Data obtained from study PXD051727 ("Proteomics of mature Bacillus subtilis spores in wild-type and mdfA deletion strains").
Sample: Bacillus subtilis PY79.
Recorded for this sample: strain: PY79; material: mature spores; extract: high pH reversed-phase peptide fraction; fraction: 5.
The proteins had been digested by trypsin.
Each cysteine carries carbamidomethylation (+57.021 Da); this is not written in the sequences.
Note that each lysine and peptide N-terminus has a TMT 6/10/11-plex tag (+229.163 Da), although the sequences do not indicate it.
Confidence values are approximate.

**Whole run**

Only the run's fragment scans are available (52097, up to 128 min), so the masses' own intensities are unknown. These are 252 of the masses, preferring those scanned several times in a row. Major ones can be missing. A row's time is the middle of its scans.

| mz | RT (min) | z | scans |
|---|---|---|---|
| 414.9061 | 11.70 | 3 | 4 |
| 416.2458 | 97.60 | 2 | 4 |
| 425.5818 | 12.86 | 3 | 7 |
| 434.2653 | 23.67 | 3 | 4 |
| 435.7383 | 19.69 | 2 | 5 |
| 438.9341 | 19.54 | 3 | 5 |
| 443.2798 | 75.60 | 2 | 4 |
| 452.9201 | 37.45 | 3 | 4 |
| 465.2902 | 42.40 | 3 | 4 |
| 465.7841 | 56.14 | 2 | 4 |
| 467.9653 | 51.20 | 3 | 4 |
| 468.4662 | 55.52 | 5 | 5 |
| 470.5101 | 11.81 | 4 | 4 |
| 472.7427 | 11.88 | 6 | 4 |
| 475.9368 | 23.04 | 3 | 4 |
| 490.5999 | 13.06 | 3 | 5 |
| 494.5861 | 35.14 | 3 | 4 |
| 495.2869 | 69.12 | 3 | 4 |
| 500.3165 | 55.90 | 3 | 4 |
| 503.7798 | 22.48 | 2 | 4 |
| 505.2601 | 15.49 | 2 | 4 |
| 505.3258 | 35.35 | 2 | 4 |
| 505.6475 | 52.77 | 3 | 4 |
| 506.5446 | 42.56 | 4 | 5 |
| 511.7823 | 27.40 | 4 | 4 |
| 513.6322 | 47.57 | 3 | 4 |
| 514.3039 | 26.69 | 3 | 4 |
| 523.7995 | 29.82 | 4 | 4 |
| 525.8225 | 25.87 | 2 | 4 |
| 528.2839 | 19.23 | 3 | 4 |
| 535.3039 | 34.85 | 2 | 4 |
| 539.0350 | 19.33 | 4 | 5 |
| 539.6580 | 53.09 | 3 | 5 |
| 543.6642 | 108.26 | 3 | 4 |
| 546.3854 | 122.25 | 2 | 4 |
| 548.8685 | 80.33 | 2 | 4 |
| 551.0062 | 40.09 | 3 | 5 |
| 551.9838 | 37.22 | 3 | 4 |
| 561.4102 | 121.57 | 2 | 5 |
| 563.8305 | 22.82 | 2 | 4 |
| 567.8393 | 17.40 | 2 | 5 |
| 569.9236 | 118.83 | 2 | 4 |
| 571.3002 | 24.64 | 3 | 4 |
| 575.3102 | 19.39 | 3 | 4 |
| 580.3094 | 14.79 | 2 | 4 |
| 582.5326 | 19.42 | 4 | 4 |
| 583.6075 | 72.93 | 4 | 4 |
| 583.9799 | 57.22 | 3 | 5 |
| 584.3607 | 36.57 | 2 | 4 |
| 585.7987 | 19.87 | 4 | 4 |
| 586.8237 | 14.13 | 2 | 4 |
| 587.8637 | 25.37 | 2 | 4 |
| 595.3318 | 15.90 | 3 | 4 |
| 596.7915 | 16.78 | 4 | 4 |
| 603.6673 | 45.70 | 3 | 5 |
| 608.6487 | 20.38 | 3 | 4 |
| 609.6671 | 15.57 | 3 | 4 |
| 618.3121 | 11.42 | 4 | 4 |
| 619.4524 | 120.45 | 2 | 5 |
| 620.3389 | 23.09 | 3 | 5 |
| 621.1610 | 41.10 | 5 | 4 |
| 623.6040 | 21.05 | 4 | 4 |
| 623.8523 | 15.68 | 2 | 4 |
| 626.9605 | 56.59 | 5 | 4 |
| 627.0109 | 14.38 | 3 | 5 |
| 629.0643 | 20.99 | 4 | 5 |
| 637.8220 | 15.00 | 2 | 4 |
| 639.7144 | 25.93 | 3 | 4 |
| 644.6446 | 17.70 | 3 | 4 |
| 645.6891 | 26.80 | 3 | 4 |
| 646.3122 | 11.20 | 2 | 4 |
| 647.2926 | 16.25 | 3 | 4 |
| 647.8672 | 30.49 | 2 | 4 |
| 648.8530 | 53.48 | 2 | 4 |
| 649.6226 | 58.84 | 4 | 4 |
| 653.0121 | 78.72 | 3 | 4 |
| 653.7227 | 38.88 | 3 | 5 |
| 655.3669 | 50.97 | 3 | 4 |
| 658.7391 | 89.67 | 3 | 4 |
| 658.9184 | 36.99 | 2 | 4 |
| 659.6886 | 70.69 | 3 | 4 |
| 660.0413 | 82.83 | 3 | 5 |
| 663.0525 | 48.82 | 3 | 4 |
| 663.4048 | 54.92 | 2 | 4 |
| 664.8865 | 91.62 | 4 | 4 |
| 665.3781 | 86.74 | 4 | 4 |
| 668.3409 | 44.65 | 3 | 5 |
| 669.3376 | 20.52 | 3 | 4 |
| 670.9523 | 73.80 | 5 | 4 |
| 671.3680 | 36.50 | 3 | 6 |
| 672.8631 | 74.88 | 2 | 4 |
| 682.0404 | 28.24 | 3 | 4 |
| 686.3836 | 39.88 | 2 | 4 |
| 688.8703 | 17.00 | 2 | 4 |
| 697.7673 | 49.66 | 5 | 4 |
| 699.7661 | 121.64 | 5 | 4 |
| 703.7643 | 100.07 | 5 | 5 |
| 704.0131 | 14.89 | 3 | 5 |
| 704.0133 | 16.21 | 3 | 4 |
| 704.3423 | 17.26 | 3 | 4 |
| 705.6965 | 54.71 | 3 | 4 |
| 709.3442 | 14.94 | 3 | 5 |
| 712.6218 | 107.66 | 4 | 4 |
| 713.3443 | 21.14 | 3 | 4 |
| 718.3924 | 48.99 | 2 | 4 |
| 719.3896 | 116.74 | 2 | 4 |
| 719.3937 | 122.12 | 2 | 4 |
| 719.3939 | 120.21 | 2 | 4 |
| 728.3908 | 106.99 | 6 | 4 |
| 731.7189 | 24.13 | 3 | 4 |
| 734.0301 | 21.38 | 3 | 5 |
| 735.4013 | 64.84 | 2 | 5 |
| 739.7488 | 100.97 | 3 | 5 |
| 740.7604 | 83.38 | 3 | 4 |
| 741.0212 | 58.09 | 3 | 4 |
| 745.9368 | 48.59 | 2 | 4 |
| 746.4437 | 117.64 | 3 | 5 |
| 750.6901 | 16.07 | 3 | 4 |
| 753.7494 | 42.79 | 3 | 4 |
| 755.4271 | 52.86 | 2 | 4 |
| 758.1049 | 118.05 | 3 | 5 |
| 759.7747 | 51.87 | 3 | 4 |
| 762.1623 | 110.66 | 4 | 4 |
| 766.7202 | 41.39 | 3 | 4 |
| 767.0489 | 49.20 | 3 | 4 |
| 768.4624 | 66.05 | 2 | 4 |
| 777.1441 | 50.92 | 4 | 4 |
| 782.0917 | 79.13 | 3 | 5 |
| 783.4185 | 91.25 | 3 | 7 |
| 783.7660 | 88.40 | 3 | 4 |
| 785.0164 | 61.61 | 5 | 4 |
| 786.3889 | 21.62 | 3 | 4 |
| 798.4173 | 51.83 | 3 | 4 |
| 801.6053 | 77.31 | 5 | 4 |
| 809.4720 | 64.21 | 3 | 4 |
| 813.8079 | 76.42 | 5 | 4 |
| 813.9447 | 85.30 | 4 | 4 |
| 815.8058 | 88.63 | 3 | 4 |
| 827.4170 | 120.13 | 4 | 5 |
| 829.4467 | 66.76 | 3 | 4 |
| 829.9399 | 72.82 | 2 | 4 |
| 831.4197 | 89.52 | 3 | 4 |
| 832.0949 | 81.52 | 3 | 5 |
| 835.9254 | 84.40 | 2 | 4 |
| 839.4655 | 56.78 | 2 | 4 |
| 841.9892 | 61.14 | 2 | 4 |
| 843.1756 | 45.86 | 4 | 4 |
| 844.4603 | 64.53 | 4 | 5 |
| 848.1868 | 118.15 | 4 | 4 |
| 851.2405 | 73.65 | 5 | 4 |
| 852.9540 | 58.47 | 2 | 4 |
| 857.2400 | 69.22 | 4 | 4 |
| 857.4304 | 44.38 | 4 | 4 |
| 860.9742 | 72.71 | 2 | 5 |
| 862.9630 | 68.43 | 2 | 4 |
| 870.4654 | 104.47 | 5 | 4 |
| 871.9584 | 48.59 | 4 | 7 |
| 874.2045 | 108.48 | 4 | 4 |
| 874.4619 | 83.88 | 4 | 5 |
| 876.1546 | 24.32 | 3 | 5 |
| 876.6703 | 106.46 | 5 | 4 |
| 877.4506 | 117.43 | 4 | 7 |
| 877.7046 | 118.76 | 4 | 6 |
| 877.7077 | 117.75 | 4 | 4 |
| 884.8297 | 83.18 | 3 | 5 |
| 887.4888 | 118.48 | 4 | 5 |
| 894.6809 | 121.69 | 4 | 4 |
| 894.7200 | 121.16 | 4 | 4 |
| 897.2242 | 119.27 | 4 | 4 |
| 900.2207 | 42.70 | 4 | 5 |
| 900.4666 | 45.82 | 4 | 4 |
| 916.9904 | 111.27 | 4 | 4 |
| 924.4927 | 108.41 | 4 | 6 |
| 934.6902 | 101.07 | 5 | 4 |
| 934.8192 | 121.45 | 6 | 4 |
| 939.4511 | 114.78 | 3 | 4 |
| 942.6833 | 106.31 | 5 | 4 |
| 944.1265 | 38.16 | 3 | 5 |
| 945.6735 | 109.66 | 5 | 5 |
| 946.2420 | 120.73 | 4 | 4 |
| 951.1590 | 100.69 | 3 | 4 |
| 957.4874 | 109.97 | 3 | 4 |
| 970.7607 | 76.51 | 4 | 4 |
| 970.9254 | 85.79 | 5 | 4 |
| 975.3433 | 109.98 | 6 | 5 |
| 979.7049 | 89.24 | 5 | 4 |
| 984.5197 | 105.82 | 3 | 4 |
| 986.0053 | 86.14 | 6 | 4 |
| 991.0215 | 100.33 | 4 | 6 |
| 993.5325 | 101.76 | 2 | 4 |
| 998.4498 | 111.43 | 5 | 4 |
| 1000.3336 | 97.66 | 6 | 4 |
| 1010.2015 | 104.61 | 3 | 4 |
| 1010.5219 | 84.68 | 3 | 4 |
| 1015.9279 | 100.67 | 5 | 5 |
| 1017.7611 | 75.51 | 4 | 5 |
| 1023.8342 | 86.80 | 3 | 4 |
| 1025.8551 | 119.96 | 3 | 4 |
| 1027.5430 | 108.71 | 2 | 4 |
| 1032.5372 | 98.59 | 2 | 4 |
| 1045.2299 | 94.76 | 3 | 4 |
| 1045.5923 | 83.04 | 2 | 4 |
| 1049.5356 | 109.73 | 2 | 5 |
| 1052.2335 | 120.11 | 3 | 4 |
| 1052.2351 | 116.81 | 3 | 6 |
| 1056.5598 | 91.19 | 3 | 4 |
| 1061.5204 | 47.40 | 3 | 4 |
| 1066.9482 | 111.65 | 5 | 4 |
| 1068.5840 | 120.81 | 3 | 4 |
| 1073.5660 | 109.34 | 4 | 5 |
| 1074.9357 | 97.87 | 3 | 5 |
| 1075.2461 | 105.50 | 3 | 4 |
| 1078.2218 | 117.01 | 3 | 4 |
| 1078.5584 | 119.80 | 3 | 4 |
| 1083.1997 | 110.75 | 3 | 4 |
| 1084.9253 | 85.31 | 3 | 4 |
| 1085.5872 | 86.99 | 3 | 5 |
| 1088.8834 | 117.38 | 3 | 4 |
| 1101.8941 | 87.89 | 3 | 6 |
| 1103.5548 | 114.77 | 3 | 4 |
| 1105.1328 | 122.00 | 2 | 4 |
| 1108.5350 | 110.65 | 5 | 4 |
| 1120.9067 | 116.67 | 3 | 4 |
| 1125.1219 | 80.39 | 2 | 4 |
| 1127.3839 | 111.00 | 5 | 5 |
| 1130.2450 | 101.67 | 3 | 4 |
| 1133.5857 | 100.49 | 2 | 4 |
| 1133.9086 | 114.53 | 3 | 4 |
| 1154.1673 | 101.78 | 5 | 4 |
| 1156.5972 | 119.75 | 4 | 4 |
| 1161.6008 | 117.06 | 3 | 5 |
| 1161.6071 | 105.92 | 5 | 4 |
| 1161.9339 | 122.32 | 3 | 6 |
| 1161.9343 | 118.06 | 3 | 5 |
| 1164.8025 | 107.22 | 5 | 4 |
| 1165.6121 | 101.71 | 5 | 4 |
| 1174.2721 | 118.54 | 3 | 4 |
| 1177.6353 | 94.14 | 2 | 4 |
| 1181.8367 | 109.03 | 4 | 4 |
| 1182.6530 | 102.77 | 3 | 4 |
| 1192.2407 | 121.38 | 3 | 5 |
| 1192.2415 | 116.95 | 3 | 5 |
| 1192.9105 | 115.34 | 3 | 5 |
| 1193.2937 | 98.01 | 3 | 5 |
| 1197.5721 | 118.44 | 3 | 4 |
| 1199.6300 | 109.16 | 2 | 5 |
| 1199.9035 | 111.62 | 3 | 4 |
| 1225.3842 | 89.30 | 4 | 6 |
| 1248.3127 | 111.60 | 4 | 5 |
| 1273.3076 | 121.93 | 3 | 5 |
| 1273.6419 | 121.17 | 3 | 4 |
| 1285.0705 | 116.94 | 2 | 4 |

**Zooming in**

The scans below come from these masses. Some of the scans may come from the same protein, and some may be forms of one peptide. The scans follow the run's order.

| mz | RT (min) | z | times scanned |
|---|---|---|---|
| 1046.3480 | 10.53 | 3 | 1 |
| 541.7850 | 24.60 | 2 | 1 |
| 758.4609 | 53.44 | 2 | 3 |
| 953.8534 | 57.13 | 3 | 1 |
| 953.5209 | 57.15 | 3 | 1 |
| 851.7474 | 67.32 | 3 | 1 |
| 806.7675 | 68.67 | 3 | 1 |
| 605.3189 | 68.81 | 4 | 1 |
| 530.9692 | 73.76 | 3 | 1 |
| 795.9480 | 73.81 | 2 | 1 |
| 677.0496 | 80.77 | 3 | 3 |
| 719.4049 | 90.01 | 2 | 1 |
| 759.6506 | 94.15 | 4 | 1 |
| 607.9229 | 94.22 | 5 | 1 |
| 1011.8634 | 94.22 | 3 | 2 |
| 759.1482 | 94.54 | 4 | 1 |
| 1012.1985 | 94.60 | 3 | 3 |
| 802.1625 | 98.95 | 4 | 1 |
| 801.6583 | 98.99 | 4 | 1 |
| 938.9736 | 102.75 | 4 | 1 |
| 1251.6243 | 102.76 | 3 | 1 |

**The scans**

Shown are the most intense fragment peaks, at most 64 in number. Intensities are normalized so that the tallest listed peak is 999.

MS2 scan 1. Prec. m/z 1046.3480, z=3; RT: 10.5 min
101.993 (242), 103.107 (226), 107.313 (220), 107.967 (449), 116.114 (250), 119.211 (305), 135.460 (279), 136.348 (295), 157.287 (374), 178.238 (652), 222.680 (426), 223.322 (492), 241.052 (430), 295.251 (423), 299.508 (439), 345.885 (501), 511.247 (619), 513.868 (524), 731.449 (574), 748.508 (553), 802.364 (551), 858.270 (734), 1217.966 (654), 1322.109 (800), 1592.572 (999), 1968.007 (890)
Peptide call: unknown

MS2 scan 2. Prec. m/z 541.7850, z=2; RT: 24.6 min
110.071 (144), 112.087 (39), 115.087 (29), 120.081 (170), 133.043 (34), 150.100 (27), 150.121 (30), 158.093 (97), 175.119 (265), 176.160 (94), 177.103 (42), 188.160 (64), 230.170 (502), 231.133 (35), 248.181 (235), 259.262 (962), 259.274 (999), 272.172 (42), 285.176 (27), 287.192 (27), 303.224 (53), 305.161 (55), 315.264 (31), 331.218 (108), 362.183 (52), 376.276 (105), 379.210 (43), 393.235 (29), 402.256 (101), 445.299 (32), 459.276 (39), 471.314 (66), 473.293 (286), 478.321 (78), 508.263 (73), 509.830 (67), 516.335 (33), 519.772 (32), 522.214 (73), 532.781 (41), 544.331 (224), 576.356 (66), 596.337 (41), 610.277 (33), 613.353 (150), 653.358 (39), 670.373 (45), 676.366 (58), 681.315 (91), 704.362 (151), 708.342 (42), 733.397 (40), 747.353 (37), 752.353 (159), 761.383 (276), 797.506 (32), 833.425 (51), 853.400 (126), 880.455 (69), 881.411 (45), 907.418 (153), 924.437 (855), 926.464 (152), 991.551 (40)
Peptide call: TAAACGFR
Reliability: 99%
Source protein: Sporulation-specific transcriptional regulator GerR (gerR, O34549)
Assigned peaks: y1 at 175.119, y3 at 379.210, y5 at 610.277, y6 at 681.315, y7 at 752.353, b1 at 331.218, b2 at 402.256, b3 at 473.293, b4 at 544.331, b5 at 704.362, b6 at 761.383, y1-NH3 at 158.093, y2-NH3 at 305.161, y3-NH3 at 362.183, y4-NH3 at 522.214, a1 at 303.224, a3 at 445.299, a4 at 516.335, a5 at 676.366, precursor-H2O++ at 532.781, Imm-R-NH3 at 112.087, Imm-F at 120.081, Imm-C(cam) at 133.043, tag ion at 230.170

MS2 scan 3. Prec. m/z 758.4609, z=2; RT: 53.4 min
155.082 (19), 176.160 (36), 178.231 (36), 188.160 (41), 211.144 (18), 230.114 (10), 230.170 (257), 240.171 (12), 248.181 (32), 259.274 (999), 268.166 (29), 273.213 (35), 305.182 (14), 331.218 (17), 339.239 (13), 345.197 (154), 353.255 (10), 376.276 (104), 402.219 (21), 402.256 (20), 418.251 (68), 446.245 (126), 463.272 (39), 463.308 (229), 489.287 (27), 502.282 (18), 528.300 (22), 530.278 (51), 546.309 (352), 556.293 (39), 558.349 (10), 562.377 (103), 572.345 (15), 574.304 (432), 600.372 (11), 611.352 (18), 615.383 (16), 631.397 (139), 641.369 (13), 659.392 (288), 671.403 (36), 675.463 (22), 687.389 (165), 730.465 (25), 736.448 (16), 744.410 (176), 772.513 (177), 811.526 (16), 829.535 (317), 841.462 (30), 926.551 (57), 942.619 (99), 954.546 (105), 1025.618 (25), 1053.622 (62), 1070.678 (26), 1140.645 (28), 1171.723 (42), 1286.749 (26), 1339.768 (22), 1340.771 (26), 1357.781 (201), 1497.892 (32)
Peptide call: DTQIGPLVSK
Reliability: 99%
Source protein: Putative aldehyde dehydrogenase DhaS (dhaS, O34660)
Assigned peaks: y1 at 376.276, y2 at 463.308, y3 at 562.377, y4 at 675.463, y5 at 772.513, y6 at 829.535, y7 at 942.619, y8 at 1070.678, y9 at 1171.723, b1 at 345.197, b2 at 446.245, b3 at 574.304, b4 at 687.389, b5 at 744.410, b6 at 841.462, b7 at 954.546, b8 at 1053.622, b9 at 1140.645, y6-H2O at 811.526, b3-H2O at 556.293, a2 at 418.251, a3 at 546.309, a4 at 659.392, a7 at 926.551, a8 at 1025.618, int GP at 155.082, int PL at 211.144, int TQ at 230.114, int IGP at 268.166, tag ion at 230.170

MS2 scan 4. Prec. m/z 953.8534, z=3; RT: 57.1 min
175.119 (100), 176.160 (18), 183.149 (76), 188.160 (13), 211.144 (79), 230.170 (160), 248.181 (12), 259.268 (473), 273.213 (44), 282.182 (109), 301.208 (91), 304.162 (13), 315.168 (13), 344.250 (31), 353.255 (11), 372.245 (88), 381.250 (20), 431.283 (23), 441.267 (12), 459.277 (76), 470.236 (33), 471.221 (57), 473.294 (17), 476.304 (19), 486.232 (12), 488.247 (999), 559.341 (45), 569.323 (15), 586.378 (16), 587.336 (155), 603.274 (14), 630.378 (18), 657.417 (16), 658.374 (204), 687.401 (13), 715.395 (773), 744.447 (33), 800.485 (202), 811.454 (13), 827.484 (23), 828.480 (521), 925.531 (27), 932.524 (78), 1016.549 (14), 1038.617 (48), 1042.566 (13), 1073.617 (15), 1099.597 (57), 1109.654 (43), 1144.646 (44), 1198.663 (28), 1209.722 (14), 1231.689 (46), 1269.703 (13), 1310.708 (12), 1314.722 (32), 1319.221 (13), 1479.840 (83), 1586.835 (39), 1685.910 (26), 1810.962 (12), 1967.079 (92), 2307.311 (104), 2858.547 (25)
Peptide call: AASQAGIPLAVGSQM(+15.99)SALKDPSER as its M+1 isotope
Reliability: 95%
Source protein: Isopentenyl-diphosphate delta-isomerase (fni, P50740)
Assigned peaks: y1 at 175.119, y2 at 304.162, y4 at 488.247, y5 at 603.274, y7 at 1073.617, y8 at 1144.646, y9 at 1231.689, b1 at 301.208, b2 at 372.245, b3 at 459.277, b4 at 587.336, b5 at 658.374, b6 at 715.395, b7 at 828.480, b8 at 925.531, b9 at 1038.617, b10 at 1109.654, y4-H2O at 470.236, y4-NH3 at 471.221, y10-CH4SO at 1314.722, y13-CH4SO at 1586.835, y14-CH4SO at 1685.910, y17-CH4SO at 1967.079, b3-H2O at 441.267, b4-H2O at 569.323, b7-NH3 at 811.454, b20-CH4SO at 2307.311, a1 at 273.213, a2 at 344.250, a3 at 431.283, a4 at 559.341, a5 at 630.378, a6 at 687.401, a7 at 800.485, precursor at 2858.547, int IP-CO at 183.149, int IP at 211.144, int PLA at 282.182, int AVGS at 315.168, int GIPL at 381.250, int KD at 473.294, int LKD at 586.378, int ALKD at 657.417, tag ion at 230.170

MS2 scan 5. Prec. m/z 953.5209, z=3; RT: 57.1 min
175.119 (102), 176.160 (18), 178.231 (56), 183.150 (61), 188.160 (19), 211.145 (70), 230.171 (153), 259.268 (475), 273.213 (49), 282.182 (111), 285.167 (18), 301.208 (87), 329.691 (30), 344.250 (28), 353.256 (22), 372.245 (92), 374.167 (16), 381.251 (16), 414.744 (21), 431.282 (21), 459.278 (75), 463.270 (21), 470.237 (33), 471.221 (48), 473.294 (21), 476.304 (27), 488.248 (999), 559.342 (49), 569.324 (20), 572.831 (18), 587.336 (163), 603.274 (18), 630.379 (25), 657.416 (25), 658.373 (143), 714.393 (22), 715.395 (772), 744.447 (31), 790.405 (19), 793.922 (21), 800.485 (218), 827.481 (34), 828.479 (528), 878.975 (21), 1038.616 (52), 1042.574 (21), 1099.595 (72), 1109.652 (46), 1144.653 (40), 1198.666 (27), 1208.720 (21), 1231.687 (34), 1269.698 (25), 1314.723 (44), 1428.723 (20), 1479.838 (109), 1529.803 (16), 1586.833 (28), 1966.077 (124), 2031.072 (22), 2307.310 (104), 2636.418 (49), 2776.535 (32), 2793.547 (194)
Peptide call: AASQAGIPLAVGSQM(+15.99)SALKDPSER
Reliability: 99%
Source protein: Isopentenyl-diphosphate delta-isomerase (fni, P50740)
Assigned peaks: y1 at 175.119, y4 at 488.248, y5 at 603.274, y8 at 1144.653, y8++ at 572.831, y9 at 1231.687, y17 at 2031.072, b1 at 301.208, b2 at 372.245, b3 at 459.278, b4 at 587.336, b5 at 658.373, b6 at 715.395, b7 at 828.479, b9 at 1038.616, b10 at 1109.652, b11 at 1208.720, y3-NH3 at 374.167, y4-H2O at 470.237, y4-NH3 at 471.221, y10-CH4SO at 1314.723, y13-CH4SO at 1586.833, b4-H2O at 569.324, b20-CH4SO at 2307.310, b22-NH3++ at 1269.698, a1 at 273.213, a2 at 344.250, a3 at 431.282, a4 at 559.342, a5 at 630.379, a7 at 800.485, int IP-CO at 183.150, int IP at 211.145, int PLA at 282.182, int GIPL at 381.251, int KD at 473.294, int ALKD at 657.416, tag ion at 230.171

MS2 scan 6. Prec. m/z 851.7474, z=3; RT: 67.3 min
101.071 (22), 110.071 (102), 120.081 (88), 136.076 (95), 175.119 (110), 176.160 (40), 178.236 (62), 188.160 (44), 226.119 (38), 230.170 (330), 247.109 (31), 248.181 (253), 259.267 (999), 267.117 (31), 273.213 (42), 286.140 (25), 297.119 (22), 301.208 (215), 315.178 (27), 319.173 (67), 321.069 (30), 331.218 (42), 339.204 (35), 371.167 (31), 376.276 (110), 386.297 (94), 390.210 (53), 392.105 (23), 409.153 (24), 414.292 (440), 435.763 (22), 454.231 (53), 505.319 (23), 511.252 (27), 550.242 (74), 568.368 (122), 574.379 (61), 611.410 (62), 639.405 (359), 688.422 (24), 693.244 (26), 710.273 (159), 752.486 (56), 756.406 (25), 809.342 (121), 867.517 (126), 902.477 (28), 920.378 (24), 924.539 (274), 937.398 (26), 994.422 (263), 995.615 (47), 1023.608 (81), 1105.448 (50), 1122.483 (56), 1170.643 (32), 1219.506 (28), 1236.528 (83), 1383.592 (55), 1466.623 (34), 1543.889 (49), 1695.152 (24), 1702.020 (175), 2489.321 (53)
Peptide call: AIPGALN(+0.98)GVM(+15.99)FNQGQVCCAGSR
Reliability: 99%
Source protein: Putative aldehyde dehydrogenase DhaS (dhaS, O34660)
Assigned peaks: y1 at 175.119, y3 at 319.173, y4 at 390.210, y5 at 550.242, y6 at 710.273, y7 at 809.342, y8 at 937.398, y9 at 994.422, y10 at 1122.483, y11 at 1236.528, y12 at 1383.592, b1 at 301.208, b2 at 414.292, b4 at 568.368, b5 at 639.405, b6 at 752.486, b7 at 867.517, b8 at 924.539, b9 at 1023.608, b10 at 1170.643, y6-NH3 at 693.244, y8-NH3 at 920.378, y10-NH3 at 1105.448, y11-NH3 at 1219.506, y13-CH4SO at 1466.623, a1 at 273.213, a2 at 386.297, a5 at 611.410, a9 at 995.615, int PGA at 226.119, int LN(+0.98)G at 286.140, int CC at 321.069, int IPGA at 339.204, int CCA at 392.105, int M(+15.99)FN at 409.153, int PGALN(+0.98) at 454.231, int PGALN(+0.98)G at 511.252, Imm-Q at 101.071, Imm-F at 120.081, tag ion at 230.170

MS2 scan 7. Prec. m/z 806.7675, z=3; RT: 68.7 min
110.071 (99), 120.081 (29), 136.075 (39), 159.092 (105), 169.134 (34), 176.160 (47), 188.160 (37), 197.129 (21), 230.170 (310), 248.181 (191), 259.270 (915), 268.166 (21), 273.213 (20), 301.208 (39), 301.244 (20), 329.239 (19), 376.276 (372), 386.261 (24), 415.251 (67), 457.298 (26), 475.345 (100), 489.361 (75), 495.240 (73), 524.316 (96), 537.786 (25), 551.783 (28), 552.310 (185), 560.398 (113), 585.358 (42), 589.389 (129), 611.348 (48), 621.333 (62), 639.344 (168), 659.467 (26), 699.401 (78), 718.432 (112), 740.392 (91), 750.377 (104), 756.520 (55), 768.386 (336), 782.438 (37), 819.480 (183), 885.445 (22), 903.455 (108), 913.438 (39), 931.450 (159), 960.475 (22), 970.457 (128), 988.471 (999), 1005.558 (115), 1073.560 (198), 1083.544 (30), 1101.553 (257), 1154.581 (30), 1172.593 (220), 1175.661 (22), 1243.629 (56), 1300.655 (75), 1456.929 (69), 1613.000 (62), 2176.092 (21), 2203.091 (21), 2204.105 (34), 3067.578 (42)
Peptide call: ANHSEYGLAAGLWTENVK
Reliability: 99%
Source protein: Putative aldehyde dehydrogenase DhaS (dhaS, O34660)
Assigned peaks: y1 at 376.276, y2 at 475.345, y3 at 589.389, y4 at 718.432, y5 at 819.480, y6 at 1005.558, y8 at 1175.661, b1 at 301.208, b2 at 415.251, b3 at 552.310, b4 at 639.344, b5 at 768.386, b6 at 931.450, b7 at 988.471, b8 at 1101.553, b9 at 1172.593, b10 at 1243.629, b11 at 1300.655, b4-H2O at 621.333, b5-H2O at 750.377, b6-H2O at 913.438, b7-H2O at 970.457, b8-H2O at 1083.544, b9-H2O at 1154.581, a1 at 273.213, a3 at 524.316, a4 at 611.348, a5 at 740.392, a6 at 903.455, a7 at 960.475, a8 at 1073.560, Imm-H at 110.071, Imm-Y at 136.075, Imm-W at 159.092, tag ion at 230.170

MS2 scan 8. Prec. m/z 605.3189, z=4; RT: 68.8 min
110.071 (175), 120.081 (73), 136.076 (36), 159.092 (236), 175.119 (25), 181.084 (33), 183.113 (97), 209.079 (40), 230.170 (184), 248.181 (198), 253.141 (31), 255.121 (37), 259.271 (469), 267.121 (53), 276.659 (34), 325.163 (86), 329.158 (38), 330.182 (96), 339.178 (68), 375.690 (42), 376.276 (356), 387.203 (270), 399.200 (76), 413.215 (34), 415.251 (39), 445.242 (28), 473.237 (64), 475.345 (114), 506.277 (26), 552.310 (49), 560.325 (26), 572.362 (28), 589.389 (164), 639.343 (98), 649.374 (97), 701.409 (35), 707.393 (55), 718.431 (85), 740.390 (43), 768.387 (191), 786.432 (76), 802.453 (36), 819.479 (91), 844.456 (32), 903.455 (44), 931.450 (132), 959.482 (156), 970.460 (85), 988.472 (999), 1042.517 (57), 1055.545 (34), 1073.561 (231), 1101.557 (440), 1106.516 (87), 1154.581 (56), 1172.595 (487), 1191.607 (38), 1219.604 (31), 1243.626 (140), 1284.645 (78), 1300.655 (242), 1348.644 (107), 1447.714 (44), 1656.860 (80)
The same neutral mass as scan 7, in a different charge state and at about the same time. The peaks in common include scan 7's b9, b10, b11, y1, y2, y3, y4 and y5.
Peptide call: ANHSEYGLAAGLWTENVK
Reliability: 90%
Source protein: Putative aldehyde dehydrogenase DhaS (dhaS, O34660)
Assigned peaks: y1 at 376.276, y2 at 475.345, y3 at 589.389, y4 at 718.431, y5 at 819.479, b2 at 415.251, b3 at 552.310, b3++ at 276.659, b4 at 639.343, b5 at 768.387, b6 at 931.450, b7 at 988.472, b8 at 1101.557, b9 at 1172.595, b10 at 1243.626, b11 at 1300.655, y3-NH3 at 572.362, y4-NH3 at 701.409, y5-NH3 at 802.453, b5-H2O++ at 375.690, b7-H2O at 970.460, b9-H2O at 1154.581, a5 at 740.390, a6 at 903.455, a8 at 1073.561, Imm-H at 110.071, Imm-Y at 136.076, Imm-W at 159.092, tag ion at 230.170

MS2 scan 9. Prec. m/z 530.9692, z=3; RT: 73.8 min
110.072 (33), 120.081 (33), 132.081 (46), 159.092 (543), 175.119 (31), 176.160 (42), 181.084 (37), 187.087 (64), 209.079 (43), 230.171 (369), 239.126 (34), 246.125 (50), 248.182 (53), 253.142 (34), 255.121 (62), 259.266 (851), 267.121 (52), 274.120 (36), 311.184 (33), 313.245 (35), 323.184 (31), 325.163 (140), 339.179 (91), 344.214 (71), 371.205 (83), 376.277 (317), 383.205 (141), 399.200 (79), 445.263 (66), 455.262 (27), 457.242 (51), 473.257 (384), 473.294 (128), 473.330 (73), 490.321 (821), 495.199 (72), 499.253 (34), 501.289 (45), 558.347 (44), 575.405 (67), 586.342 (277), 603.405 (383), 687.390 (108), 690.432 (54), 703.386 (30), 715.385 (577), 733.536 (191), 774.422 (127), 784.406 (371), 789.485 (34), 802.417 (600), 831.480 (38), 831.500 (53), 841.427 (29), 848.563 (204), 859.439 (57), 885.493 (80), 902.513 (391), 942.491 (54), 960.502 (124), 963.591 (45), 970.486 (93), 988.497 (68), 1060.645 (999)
Peptide call: NELESWLNK
Reliability: 99%
Source protein: 3-dehydroquinate synthase (aroB, P31102)
Assigned peaks: y1 at 376.277, y2 at 490.321, y3 at 603.405, y4 at 789.485, b1 at 344.214, b2 at 473.257, b3 at 586.342, b4 at 715.385, b5 at 802.417, b6 at 988.497, y2-NH3 at 473.294, b5-H2O at 784.406, b6-H2O at 970.486, a2 at 445.263, a3 at 558.347, a4 at 687.390, a5 at 774.422, a6 at 960.502, int SW-CO at 246.125, int SW at 274.120, Imm-W at 159.092, tag ion at 230.171

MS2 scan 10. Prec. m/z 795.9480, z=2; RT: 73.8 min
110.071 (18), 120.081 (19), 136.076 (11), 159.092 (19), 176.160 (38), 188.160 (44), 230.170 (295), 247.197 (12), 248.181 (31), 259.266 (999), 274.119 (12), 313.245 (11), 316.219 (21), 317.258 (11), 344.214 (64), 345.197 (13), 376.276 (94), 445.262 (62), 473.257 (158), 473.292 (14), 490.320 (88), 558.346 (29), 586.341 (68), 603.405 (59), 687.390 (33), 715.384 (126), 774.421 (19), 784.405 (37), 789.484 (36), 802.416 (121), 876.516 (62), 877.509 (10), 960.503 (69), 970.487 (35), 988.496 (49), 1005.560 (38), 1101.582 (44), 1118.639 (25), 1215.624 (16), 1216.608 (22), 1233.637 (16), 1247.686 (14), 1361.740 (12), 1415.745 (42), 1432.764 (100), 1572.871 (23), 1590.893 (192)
Same neutral mass as scan 9, in a different charge state and at about the same time. Shared peaks include scan 9's b3, b4, b5, b6, y1, y2, y3 and y4.
Peptide call: NELESWLNK
Reliability: 99%
Source protein: 3-dehydroquinate synthase (aroB, P31102)
Assigned peaks: y1 at 376.276, y2 at 490.320, y3 at 603.405, y4 at 789.484, y5 at 876.516, y6 at 1005.560, y7 at 1118.639, y8 at 1247.686, b1 at 344.214, b2 at 473.257, b3 at 586.341, b4 at 715.384, b5 at 802.416, b6 at 988.496, b7 at 1101.582, b8 at 1215.624, y2-NH3 at 473.292, b5-H2O at 784.405, b6-H2O at 970.487, a1 at 316.219, a2 at 445.262, a3 at 558.346, a4 at 687.390, a5 at 774.421, a6 at 960.503, precursor at 1590.893, Imm-W at 159.092, tag ion at 230.170

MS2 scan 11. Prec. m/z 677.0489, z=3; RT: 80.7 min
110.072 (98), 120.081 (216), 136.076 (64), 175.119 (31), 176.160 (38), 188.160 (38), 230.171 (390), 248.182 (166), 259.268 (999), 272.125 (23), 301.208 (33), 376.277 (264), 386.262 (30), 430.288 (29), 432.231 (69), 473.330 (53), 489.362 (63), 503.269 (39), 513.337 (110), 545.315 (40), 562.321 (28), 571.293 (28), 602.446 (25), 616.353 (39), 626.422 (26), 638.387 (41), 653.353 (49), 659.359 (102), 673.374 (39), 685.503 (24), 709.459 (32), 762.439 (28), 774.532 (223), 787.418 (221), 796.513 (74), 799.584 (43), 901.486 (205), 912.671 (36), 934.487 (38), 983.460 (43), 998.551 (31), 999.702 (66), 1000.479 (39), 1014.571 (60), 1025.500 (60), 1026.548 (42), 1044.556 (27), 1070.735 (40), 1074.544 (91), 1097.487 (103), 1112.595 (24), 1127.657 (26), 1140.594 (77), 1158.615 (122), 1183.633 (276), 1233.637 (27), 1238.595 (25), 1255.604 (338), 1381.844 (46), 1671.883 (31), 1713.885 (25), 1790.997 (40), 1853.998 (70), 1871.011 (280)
Peptide call: SGELTISEVEEHLK
Reliability: 60%
Source protein: Polyketide synthase N (pksN, U5U9S8), if the peptide is right
Assigned peaks: y1 at 376.277, y2 at 489.362, y3 at 626.422, b3 at 503.269, b4 at 616.353, Imm-H at 110.072, tag ion at 230.171

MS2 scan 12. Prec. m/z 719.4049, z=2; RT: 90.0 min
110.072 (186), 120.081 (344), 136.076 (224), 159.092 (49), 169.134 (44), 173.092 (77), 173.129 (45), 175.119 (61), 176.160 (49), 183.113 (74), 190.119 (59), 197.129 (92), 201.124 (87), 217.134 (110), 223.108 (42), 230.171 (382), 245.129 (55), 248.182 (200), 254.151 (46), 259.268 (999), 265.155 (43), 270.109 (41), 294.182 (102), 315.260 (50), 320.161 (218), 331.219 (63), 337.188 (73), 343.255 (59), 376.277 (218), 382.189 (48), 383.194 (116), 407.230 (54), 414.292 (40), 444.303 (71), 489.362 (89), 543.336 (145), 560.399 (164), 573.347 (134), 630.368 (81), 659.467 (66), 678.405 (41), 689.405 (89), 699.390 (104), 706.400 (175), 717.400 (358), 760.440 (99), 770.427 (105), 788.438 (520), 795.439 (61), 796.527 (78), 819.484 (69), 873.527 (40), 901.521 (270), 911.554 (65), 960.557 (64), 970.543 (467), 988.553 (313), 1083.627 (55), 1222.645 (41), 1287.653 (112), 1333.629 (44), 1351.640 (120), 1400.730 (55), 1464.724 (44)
Peptide call: LAEYIQQPFV as its M+1 isotope
Reliability: 65%
Source protein: General stress protein 14 (ywrO, P80871), if the peptide is right
Assigned peaks: y2 at 265.155, b1 at 343.255, b2 at 414.292, b3 at 543.336, b4 at 706.400, b5 at 819.484, a1 at 315.260, a4 at 678.405, Imm-F at 120.081, Imm-Y at 136.076, tag ion at 230.171

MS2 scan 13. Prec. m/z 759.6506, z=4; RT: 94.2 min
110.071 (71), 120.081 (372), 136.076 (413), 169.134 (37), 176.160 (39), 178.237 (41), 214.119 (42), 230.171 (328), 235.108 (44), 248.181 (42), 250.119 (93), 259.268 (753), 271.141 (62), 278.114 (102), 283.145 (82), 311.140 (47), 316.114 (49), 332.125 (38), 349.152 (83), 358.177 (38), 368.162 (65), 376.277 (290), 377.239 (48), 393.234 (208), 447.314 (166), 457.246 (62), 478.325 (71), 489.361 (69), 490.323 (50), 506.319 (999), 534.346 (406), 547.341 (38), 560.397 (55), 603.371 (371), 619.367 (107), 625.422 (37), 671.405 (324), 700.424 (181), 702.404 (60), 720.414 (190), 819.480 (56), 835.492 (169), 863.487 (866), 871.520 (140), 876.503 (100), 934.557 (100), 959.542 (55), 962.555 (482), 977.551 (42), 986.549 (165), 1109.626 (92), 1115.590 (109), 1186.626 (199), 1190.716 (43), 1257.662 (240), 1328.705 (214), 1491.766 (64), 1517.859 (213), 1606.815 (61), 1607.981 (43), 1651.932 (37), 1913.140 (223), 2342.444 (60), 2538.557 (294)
Peptide call: YLPPYVFYGVNYAAAEDISHSAK as its M+2 isotope
Reliability: 90%
Alternatives: YLPPYVFYGVN(+0.98)YAAAEDISHSAK as its M+1 isotope 5%
Source protein: General stress protein 14 (ywrO, P80871)
Assigned peaks under the best match: y1 at 376.277, y2 at 447.314, y3 at 534.346, y4 at 671.405, y6 at 871.520, y7 at 986.549, y8 at 1115.590, y9 at 1186.626, y10 at 1257.662, y11 at 1328.705, y12 at 1491.766, b1 at 393.234, b2 at 506.319, b3 at 603.371, b4 at 700.424, b5 at 863.487, b6 at 962.555, b7 at 1109.626, a2 at 478.325, a5 at 835.492, a6 at 934.557, int VN at 214.119, int YA at 235.108, int NY-CO at 250.119, int GVN at 271.141, int NY at 278.114, int FY-CO at 283.145, int FY at 311.140, int AED at 316.114, int NYA at 349.152, int PPY at 358.177, int FYG at 368.162, int PPYV at 457.246, Imm-H at 110.071, Imm-F at 120.081, Imm-Y at 136.076, tag ion at 230.171

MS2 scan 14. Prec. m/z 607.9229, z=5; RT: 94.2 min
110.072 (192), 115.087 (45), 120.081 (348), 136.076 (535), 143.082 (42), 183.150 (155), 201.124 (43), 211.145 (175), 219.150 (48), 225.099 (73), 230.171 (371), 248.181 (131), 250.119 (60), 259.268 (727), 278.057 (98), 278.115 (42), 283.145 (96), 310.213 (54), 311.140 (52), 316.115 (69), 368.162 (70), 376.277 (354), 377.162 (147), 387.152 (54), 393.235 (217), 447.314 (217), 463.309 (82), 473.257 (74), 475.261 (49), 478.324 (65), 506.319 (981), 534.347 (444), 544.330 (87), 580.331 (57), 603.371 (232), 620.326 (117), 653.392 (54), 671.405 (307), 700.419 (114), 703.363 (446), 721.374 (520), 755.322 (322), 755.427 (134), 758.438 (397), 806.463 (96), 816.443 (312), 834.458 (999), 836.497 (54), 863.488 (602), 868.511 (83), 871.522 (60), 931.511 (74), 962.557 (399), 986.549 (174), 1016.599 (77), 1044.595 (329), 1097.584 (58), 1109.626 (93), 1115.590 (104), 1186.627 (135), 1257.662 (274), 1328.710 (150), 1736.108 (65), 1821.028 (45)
Peptide call: YLPPYVFYGVNYAAAEDISHSAK as its M+2 isotope
Reliability: 98%
Source protein: General stress protein 14 (ywrO, P80871)
Assigned peaks: y1 at 376.277, y2 at 447.314, y3 at 534.347, y4 at 671.405, y5 at 758.438, y6 at 871.522, y7 at 986.549, y8 at 1115.590, y9 at 1186.627, y10 at 1257.662, y11 at 1328.710, b1 at 393.235, b2 at 506.319, b3 at 603.371, b4 at 700.419, b5 at 863.488, b6 at 962.557, b7 at 1109.626, y4-H2O at 653.392, y8-H2O at 1097.584, y10-H2O++ at 620.326, a2 at 478.324, int AA-CO at 115.087, int AA at 143.082, int LP-CO at 183.150, int IS at 201.124, int LP at 211.145, int SH at 225.099, int NY-CO at 250.119, int NY at 278.115, int FY-CO at 283.145, int FY at 311.140, int AED at 316.115, int FYG at 368.162, int AAED at 387.152, Imm-H at 110.072, Imm-F at 120.081, Imm-Y at 136.076, tag ion at 230.171

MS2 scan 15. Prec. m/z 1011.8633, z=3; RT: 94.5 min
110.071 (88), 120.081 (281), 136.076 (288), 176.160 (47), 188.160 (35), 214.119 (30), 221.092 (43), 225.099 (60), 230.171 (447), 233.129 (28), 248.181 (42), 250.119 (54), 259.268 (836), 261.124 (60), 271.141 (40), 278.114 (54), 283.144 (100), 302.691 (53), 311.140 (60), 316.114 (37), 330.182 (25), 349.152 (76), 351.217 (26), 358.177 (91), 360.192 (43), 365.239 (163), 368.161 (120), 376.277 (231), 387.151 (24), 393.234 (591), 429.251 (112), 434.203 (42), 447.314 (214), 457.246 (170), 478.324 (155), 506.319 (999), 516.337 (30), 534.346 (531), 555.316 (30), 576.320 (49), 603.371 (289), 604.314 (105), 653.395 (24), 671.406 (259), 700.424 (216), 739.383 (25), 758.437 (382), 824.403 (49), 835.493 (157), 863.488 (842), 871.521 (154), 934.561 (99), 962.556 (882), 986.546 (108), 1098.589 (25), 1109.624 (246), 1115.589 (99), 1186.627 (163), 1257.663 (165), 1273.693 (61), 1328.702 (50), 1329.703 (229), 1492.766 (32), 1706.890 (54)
Peptide call: YLPPYVFYGVNYAAAEDISHSAK
Reliability: 99%
Source protein: General stress protein 14 (ywrO, P80871)
Assigned peaks: y1 at 376.277, y2 at 447.314, y3 at 534.346, y4 at 671.406, y5 at 758.437, y6 at 871.521, y7 at 986.546, y8 at 1115.589, y9 at 1186.627, y10 at 1257.663, y11 at 1328.702, b1 at 393.234, b2 at 506.319, b3 at 603.371, b4 at 700.424, b5 at 863.488, b6 at 962.556, b7 at 1109.624, b9 at 1329.703, y3-H2O at 516.337, y4-H2O at 653.395, a1 at 365.239, a2 at 478.324, a5 at 835.493, a6 at 934.561, int VN at 214.119, int YG at 221.092, int SH at 225.099, int PY-CO at 233.129, int NY-CO at 250.119, int PY at 261.124, int GVN at 271.141, int NY at 278.114, int FY-CO at 283.144, int FY at 311.140, int AED at 316.114, int NYA at 349.152, int PPY at 358.177, int PYV at 360.192, int FYG at 368.161, int AAED at 387.151, int YGVN at 434.203, int PPYV at 457.246, int PPYVF at 604.314, Imm-H at 110.071, Imm-F at 120.081, Imm-Y at 136.076, tag ion at 230.171

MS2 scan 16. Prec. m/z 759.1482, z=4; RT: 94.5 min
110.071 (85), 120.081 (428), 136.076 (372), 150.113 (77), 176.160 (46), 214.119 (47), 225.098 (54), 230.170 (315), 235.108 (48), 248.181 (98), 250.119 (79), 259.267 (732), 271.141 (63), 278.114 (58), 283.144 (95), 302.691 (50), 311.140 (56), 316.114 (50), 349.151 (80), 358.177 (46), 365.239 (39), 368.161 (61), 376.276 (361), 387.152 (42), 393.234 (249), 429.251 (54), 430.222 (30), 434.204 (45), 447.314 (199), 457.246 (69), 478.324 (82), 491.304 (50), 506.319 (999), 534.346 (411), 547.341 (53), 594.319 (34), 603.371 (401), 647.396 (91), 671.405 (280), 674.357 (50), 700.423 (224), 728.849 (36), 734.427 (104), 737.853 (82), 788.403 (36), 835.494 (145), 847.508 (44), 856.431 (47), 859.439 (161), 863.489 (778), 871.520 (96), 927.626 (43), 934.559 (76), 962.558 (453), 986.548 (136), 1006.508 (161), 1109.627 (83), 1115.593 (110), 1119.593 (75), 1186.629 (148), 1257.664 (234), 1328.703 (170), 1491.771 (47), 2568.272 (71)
Same neutral mass as scan 15, at another charge and at about the same time. Recurring here: scan 15's y3, y4, y6, y7, y8, y9, y10 and y11.
Peptide call: YLPPYVFYGVNYAAAEDISHSAK
Reliability: 99%
Source protein: General stress protein 14 (ywrO, P80871)
Assigned peaks: y1 at 376.276, y2 at 447.314, y3 at 534.346, y4 at 671.405, y6 at 871.520, y7 at 986.548, y8 at 1115.593, y9 at 1186.629, y10 at 1257.664, y11 at 1328.703, y12 at 1491.771, b1 at 393.234, b2 at 506.319, b3 at 603.371, b4 at 700.423, b5 at 863.489, b6 at 962.558, b7 at 1109.627, a1 at 365.239, a2 at 478.324, a5 at 835.494, a6 at 934.559, int VN at 214.119, int SH at 225.098, int YA at 235.108, int NY-CO at 250.119, int GVN at 271.141, int NY at 278.114, int FY-CO at 283.144, int FY at 311.140, int AED at 316.114, int NYA at 349.151, int PPY at 358.177, int FYG at 368.161, int AAED at 387.152, int YGVN at 434.204, int PPYV at 457.246, Imm-H at 110.071, Imm-F at 120.081, Imm-Y at 136.076, tag ion at 230.170
Looks chimeric with: TVEDNAFLLQAISGVDK, 3+, precursor 760.09. Ions: y2 at 491.304, y4 at 647.396, b4 at 674.357, y5 at 734.427, b5 at 788.403, y6 at 847.508, b6 at 859.439, b7 at 1006.508, b8 at 1119.593

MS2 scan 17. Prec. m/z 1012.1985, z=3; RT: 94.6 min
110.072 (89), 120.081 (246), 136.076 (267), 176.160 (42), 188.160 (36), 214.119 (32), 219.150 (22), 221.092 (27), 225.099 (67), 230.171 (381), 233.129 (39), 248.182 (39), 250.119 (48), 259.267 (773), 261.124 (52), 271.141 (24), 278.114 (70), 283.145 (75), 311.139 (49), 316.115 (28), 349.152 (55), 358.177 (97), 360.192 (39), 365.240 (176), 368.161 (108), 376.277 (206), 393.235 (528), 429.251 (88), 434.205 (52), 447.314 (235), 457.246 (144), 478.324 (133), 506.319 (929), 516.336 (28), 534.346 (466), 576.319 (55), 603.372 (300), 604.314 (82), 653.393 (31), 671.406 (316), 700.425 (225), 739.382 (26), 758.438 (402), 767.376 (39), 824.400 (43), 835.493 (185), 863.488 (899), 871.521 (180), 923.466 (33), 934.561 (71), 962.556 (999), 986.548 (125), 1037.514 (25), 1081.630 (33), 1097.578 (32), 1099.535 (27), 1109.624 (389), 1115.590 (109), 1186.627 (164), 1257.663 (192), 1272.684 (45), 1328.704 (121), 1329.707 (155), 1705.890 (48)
Peptide call: YLPPYVFYGVNYAAAEDISHSAK as its M+1 isotope
Reliability: 90%
Source protein: General stress protein 14 (ywrO, P80871)
Assigned peaks: y1 at 376.277, y2 at 447.314, y3 at 534.346, y4 at 671.406, y5 at 758.438, y6 at 871.521, y7 at 986.548, y8 at 1115.590, y9 at 1186.627, y10 at 1257.663, y11 at 1328.704, b1 at 393.235, b2 at 506.319, b3 at 603.372, b4 at 700.425, b5 at 863.488, b6 at 962.556, b7 at 1109.624, b8 at 1272.684, b9 at 1329.707, b12 at 1705.890, y3-H2O at 516.336, y4-H2O at 653.393, y8-H2O at 1097.578, a1 at 365.240, a2 at 478.324, a5 at 835.493, a6 at 934.561, a7 at 1081.630, int VN at 214.119, int YG at 221.092, int SH at 225.099, int PY-CO at 233.129, int NY-CO at 250.119, int PY at 261.124, int GVN at 271.141, int NY at 278.114, int FY-CO at 283.145, int FY at 311.139, int AED at 316.115, int NYA at 349.152, int PPY at 358.177, int PYV at 360.192, int FYG at 368.161, int YGVN at 434.205, int PPYV at 457.246, int PPYVF at 604.314, int PPYVFY at 767.376, Imm-H at 110.072, Imm-F at 120.081, Imm-Y at 136.076, tag ion at 230.171

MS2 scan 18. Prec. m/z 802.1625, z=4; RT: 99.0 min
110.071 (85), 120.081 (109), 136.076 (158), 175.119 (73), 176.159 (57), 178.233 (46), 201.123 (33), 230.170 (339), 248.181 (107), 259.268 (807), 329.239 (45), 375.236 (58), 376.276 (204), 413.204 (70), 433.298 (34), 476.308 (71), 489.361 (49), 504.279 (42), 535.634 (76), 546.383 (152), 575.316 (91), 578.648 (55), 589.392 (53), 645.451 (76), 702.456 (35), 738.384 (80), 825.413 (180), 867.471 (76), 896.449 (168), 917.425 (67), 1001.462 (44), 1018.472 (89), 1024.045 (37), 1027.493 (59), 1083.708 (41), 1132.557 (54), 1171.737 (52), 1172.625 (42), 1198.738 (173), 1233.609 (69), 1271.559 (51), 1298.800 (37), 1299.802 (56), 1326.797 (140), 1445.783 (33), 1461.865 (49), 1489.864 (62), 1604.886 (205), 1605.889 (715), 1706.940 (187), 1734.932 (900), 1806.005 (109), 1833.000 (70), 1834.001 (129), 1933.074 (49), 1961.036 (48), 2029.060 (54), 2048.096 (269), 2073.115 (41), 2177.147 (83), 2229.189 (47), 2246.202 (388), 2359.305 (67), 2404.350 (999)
Peptide call: VFIHKDQYDEVVDEMASYAESLR as its M+3 isotope
Reliability: 99%
Source protein: Putative aldehyde dehydrogenase DhaS (dhaS, O34660)
Assigned peaks: y1 at 175.119, y3 at 375.236, y4 at 504.279, y5 at 575.316, y6 at 738.384, y7 at 825.413, y8 at 896.449, y9 at 1027.493, y11 at 1271.559, b1 at 329.239, b2 at 476.308, b3 at 589.392, b5 at 1083.708, b6 at 1198.738, b7 at 1326.797, b8 at 1489.864, b9 at 1604.886, b9+++ at 535.634, b10++ at 867.471, b10+++ at 578.648, b11 at 1833.000, b13++ at 1024.045, a7 at 1298.800, a8 at 1461.865, Imm-H at 110.071, Imm-F at 120.081, Imm-Y at 136.076, tag ion at 230.170, a7 M+1 at 1299.802, b9 M+1 at 1605.889, b11 M+1 at 1834.001

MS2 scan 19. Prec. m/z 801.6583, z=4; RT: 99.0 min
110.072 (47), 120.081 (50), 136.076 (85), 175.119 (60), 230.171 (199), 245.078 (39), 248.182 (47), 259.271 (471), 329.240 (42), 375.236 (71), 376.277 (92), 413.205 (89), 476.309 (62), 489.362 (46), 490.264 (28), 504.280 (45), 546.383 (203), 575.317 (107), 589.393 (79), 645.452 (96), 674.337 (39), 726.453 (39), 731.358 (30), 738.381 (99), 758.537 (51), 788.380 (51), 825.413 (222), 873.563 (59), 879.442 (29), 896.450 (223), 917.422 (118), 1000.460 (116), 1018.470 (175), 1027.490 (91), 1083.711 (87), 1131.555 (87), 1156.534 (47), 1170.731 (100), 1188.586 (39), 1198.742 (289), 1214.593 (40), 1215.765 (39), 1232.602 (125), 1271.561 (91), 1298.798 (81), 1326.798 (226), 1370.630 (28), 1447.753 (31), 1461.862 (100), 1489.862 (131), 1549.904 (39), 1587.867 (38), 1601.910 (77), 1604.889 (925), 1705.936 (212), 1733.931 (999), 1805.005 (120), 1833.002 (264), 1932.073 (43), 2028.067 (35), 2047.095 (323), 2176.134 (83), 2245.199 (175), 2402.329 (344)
Peptide call: VFIHKDQYDEVVDEMASYAESLR as its M+1 isotope
Reliability: 99%
Source protein: Putative aldehyde dehydrogenase DhaS (dhaS, O34660)
Assigned peaks: y1 at 175.119, y3 at 375.236, y4 at 504.280, y5 at 575.317, y6 at 738.381, y7 at 825.413, y8 at 896.450, y9 at 1027.490, y10 at 1156.534, y11 at 1271.561, y12 at 1370.630, b1 at 329.240, b2 at 476.309, b3 at 589.393, b4 at 726.453, b5 at 1083.711, b6 at 1198.742, b7 at 1326.798, b8 at 1489.862, b9 at 1604.889, b10 at 1733.931, b11 at 1833.002, b12 at 1932.073, b13 at 2047.095, b14 at 2176.134, b9-NH3 at 1587.867, a7 at 1298.798, a8 at 1461.862, a10 at 1705.936, a11 at 1805.005, int DE at 245.078, Imm-H at 110.072, Imm-F at 120.081, Imm-Y at 136.076, tag ion at 230.171

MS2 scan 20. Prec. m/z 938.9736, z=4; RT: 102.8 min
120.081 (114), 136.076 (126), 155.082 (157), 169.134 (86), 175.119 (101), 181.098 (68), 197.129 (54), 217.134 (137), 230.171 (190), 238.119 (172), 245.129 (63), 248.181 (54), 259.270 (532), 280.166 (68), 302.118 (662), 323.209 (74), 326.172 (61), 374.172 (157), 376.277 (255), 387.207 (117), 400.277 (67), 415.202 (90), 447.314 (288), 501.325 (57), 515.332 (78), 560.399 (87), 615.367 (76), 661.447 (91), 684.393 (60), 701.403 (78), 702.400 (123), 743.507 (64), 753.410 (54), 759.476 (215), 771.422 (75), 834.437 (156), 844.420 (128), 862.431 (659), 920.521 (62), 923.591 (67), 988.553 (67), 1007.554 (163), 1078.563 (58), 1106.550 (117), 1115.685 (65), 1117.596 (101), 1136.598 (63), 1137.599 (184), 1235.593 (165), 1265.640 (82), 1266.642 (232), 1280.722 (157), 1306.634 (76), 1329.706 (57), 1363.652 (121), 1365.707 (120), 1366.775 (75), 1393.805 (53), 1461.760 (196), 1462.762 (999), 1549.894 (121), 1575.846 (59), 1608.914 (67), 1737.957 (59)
Peptide call: AVTGGSCPFEAGYFVAPTVFANVEDEM(+15.99)TIAK
Reliability: 90%
Source protein: Putative aldehyde dehydrogenase DhaS (dhaS, O34660)
Assigned peaks: y1 at 376.277, y2 at 447.314, y3 at 560.399, y4 at 661.447, b2 at 400.277, b3 at 501.325, b5 at 615.367, b6 at 702.400, b7 at 862.431, b9 at 1106.550, b10 at 1235.593, b11 at 1306.634, b12 at 1363.652, y7-CH4SO at 988.553, y8-CH4SO at 1117.596, b6-H2O at 684.393, b7-H2O at 844.420, a7 at 834.437, a9 at 1078.563, int PFE at 374.172, Imm-F at 120.081, Imm-Y at 136.076, tag ion at 230.171

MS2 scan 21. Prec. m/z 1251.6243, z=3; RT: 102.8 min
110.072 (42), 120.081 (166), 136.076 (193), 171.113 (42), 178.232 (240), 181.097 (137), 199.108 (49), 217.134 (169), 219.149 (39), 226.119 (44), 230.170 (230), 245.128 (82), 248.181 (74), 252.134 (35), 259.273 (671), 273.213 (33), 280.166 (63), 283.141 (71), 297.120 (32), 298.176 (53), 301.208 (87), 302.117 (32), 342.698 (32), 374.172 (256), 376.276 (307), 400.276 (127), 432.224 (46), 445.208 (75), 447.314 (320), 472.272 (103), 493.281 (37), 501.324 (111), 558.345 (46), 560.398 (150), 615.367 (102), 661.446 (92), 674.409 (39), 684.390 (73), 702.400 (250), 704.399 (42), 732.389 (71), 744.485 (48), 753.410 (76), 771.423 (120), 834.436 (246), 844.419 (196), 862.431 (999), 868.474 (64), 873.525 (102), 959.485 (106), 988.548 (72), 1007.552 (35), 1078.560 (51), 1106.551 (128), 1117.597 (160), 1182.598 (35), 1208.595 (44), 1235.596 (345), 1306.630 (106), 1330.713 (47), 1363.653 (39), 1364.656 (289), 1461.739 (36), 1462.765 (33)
Same neutral mass as scan 20, at another charge and at about the same time. The peaks in common include that scan's b9, b10, b11, b12, y1, y2, y3 and y4.
Peptide call: AVTGGSCPFEAGYFVAPTVFANVEDEM(+15.99)TIAK
Reliability: 99%
Source protein: Putative aldehyde dehydrogenase DhaS (dhaS, O34660)
Assigned peaks: y1 at 376.276, y2 at 447.314, y3 at 560.398, y4 at 661.446, b1 at 301.208, b2 at 400.276, b3 at 501.324, b4 at 558.345, b5 at 615.367, b6 at 702.400, b7 at 862.431, b8 at 959.485, b9 at 1106.551, b10 at 1235.596, b11 at 1306.630, b12 at 1363.653, y5-CH4SO at 744.485, y6-CH4SO at 873.525, y7-CH4SO at 988.548, y8-CH4SO at 1117.597, y10-CH4SO at 1330.713, b6-H2O at 684.390, b7-H2O at 844.419, a1 at 273.213, a6 at 674.409, a7 at 834.436, a9 at 1078.560, int VA at 171.113, int PT-H2O at 181.097, int PT at 199.108, int PF-CO at 217.134, int PF at 245.128, int PTV-H2O at 280.166, int PTV at 298.176, int PFE at 374.172, int VFAN at 432.224, int PFEA at 445.208, Imm-F at 120.081, Imm-Y at 136.076, tag ion at 230.170

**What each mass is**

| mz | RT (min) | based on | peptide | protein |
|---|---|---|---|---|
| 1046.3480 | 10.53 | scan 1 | unassigned | - |
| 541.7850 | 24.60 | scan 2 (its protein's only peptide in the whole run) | TAAACGFR | gerR (rests on one peptide) |
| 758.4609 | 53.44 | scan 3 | DTQIGPLVSK | dhaS |
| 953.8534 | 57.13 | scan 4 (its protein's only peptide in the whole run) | AASQAGIPLAVGSQM(+15.99)SALKDPSER as its M+1 isotope | fni (rests on one peptide) |
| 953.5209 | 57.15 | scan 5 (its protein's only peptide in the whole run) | AASQAGIPLAVGSQM(+15.99)SALKDPSER | fni (rests on one peptide) |
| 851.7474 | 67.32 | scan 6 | AIPGALN(+0.98)GVM(+15.99)FNQGQVCCAGSR | dhaS |
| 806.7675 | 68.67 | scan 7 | ANHSEYGLAAGLWTENVK | dhaS |
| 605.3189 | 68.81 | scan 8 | ANHSEYGLAAGLWTENVK | dhaS |
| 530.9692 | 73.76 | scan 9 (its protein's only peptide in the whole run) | NELESWLNK | aroB (rests on one peptide) |
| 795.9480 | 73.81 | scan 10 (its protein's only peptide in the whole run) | NELESWLNK | aroB (rests on one peptide) |
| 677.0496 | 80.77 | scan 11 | SGELTISEVEEHLK (uncertain) | pksN, if the peptide is right |
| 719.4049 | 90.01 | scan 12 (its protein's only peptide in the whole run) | LAEYIQQPFV as its M+1 isotope (uncertain) | ywrO, if the peptide is right (rests on one peptide) |
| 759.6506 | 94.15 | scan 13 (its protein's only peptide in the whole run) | YLPPYVFYGVNYAAAEDISHSAK as its M+2 isotope | ywrO (rests on one peptide) |
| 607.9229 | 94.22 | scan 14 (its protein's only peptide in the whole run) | YLPPYVFYGVNYAAAEDISHSAK as its M+2 isotope | ywrO (rests on one peptide) |
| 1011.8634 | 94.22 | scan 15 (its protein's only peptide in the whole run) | YLPPYVFYGVNYAAAEDISHSAK | ywrO (rests on one peptide) |
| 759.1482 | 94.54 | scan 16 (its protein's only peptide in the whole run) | YLPPYVFYGVNYAAAEDISHSAK | ywrO (rests on one peptide) |
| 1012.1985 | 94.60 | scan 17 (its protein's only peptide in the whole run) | YLPPYVFYGVNYAAAEDISHSAK as its M+1 isotope | ywrO (rests on one peptide) |
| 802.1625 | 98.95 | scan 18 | VFIHKDQYDEVVDEMASYAESLR as its M+3 isotope | dhaS |
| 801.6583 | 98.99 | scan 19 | VFIHKDQYDEVVDEMASYAESLR as its M+1 isotope | dhaS |
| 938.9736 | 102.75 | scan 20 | AVTGGSCPFEAGYFVAPTVFANVEDEM(+15.99)TIAK | dhaS |
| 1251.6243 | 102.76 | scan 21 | AVTGGSCPFEAGYFVAPTVFANVEDEM(+15.99)TIAK | dhaS |

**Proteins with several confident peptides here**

- Scans 3, 6, 7, 8, 18, 19, 20 and 21: 5 peptides of Putative aldehyde dehydrogenase DhaS (dhaS, O34660). These scans cover residues 284-328, 336-345, 365-395 and 418-435 of its 495 residues.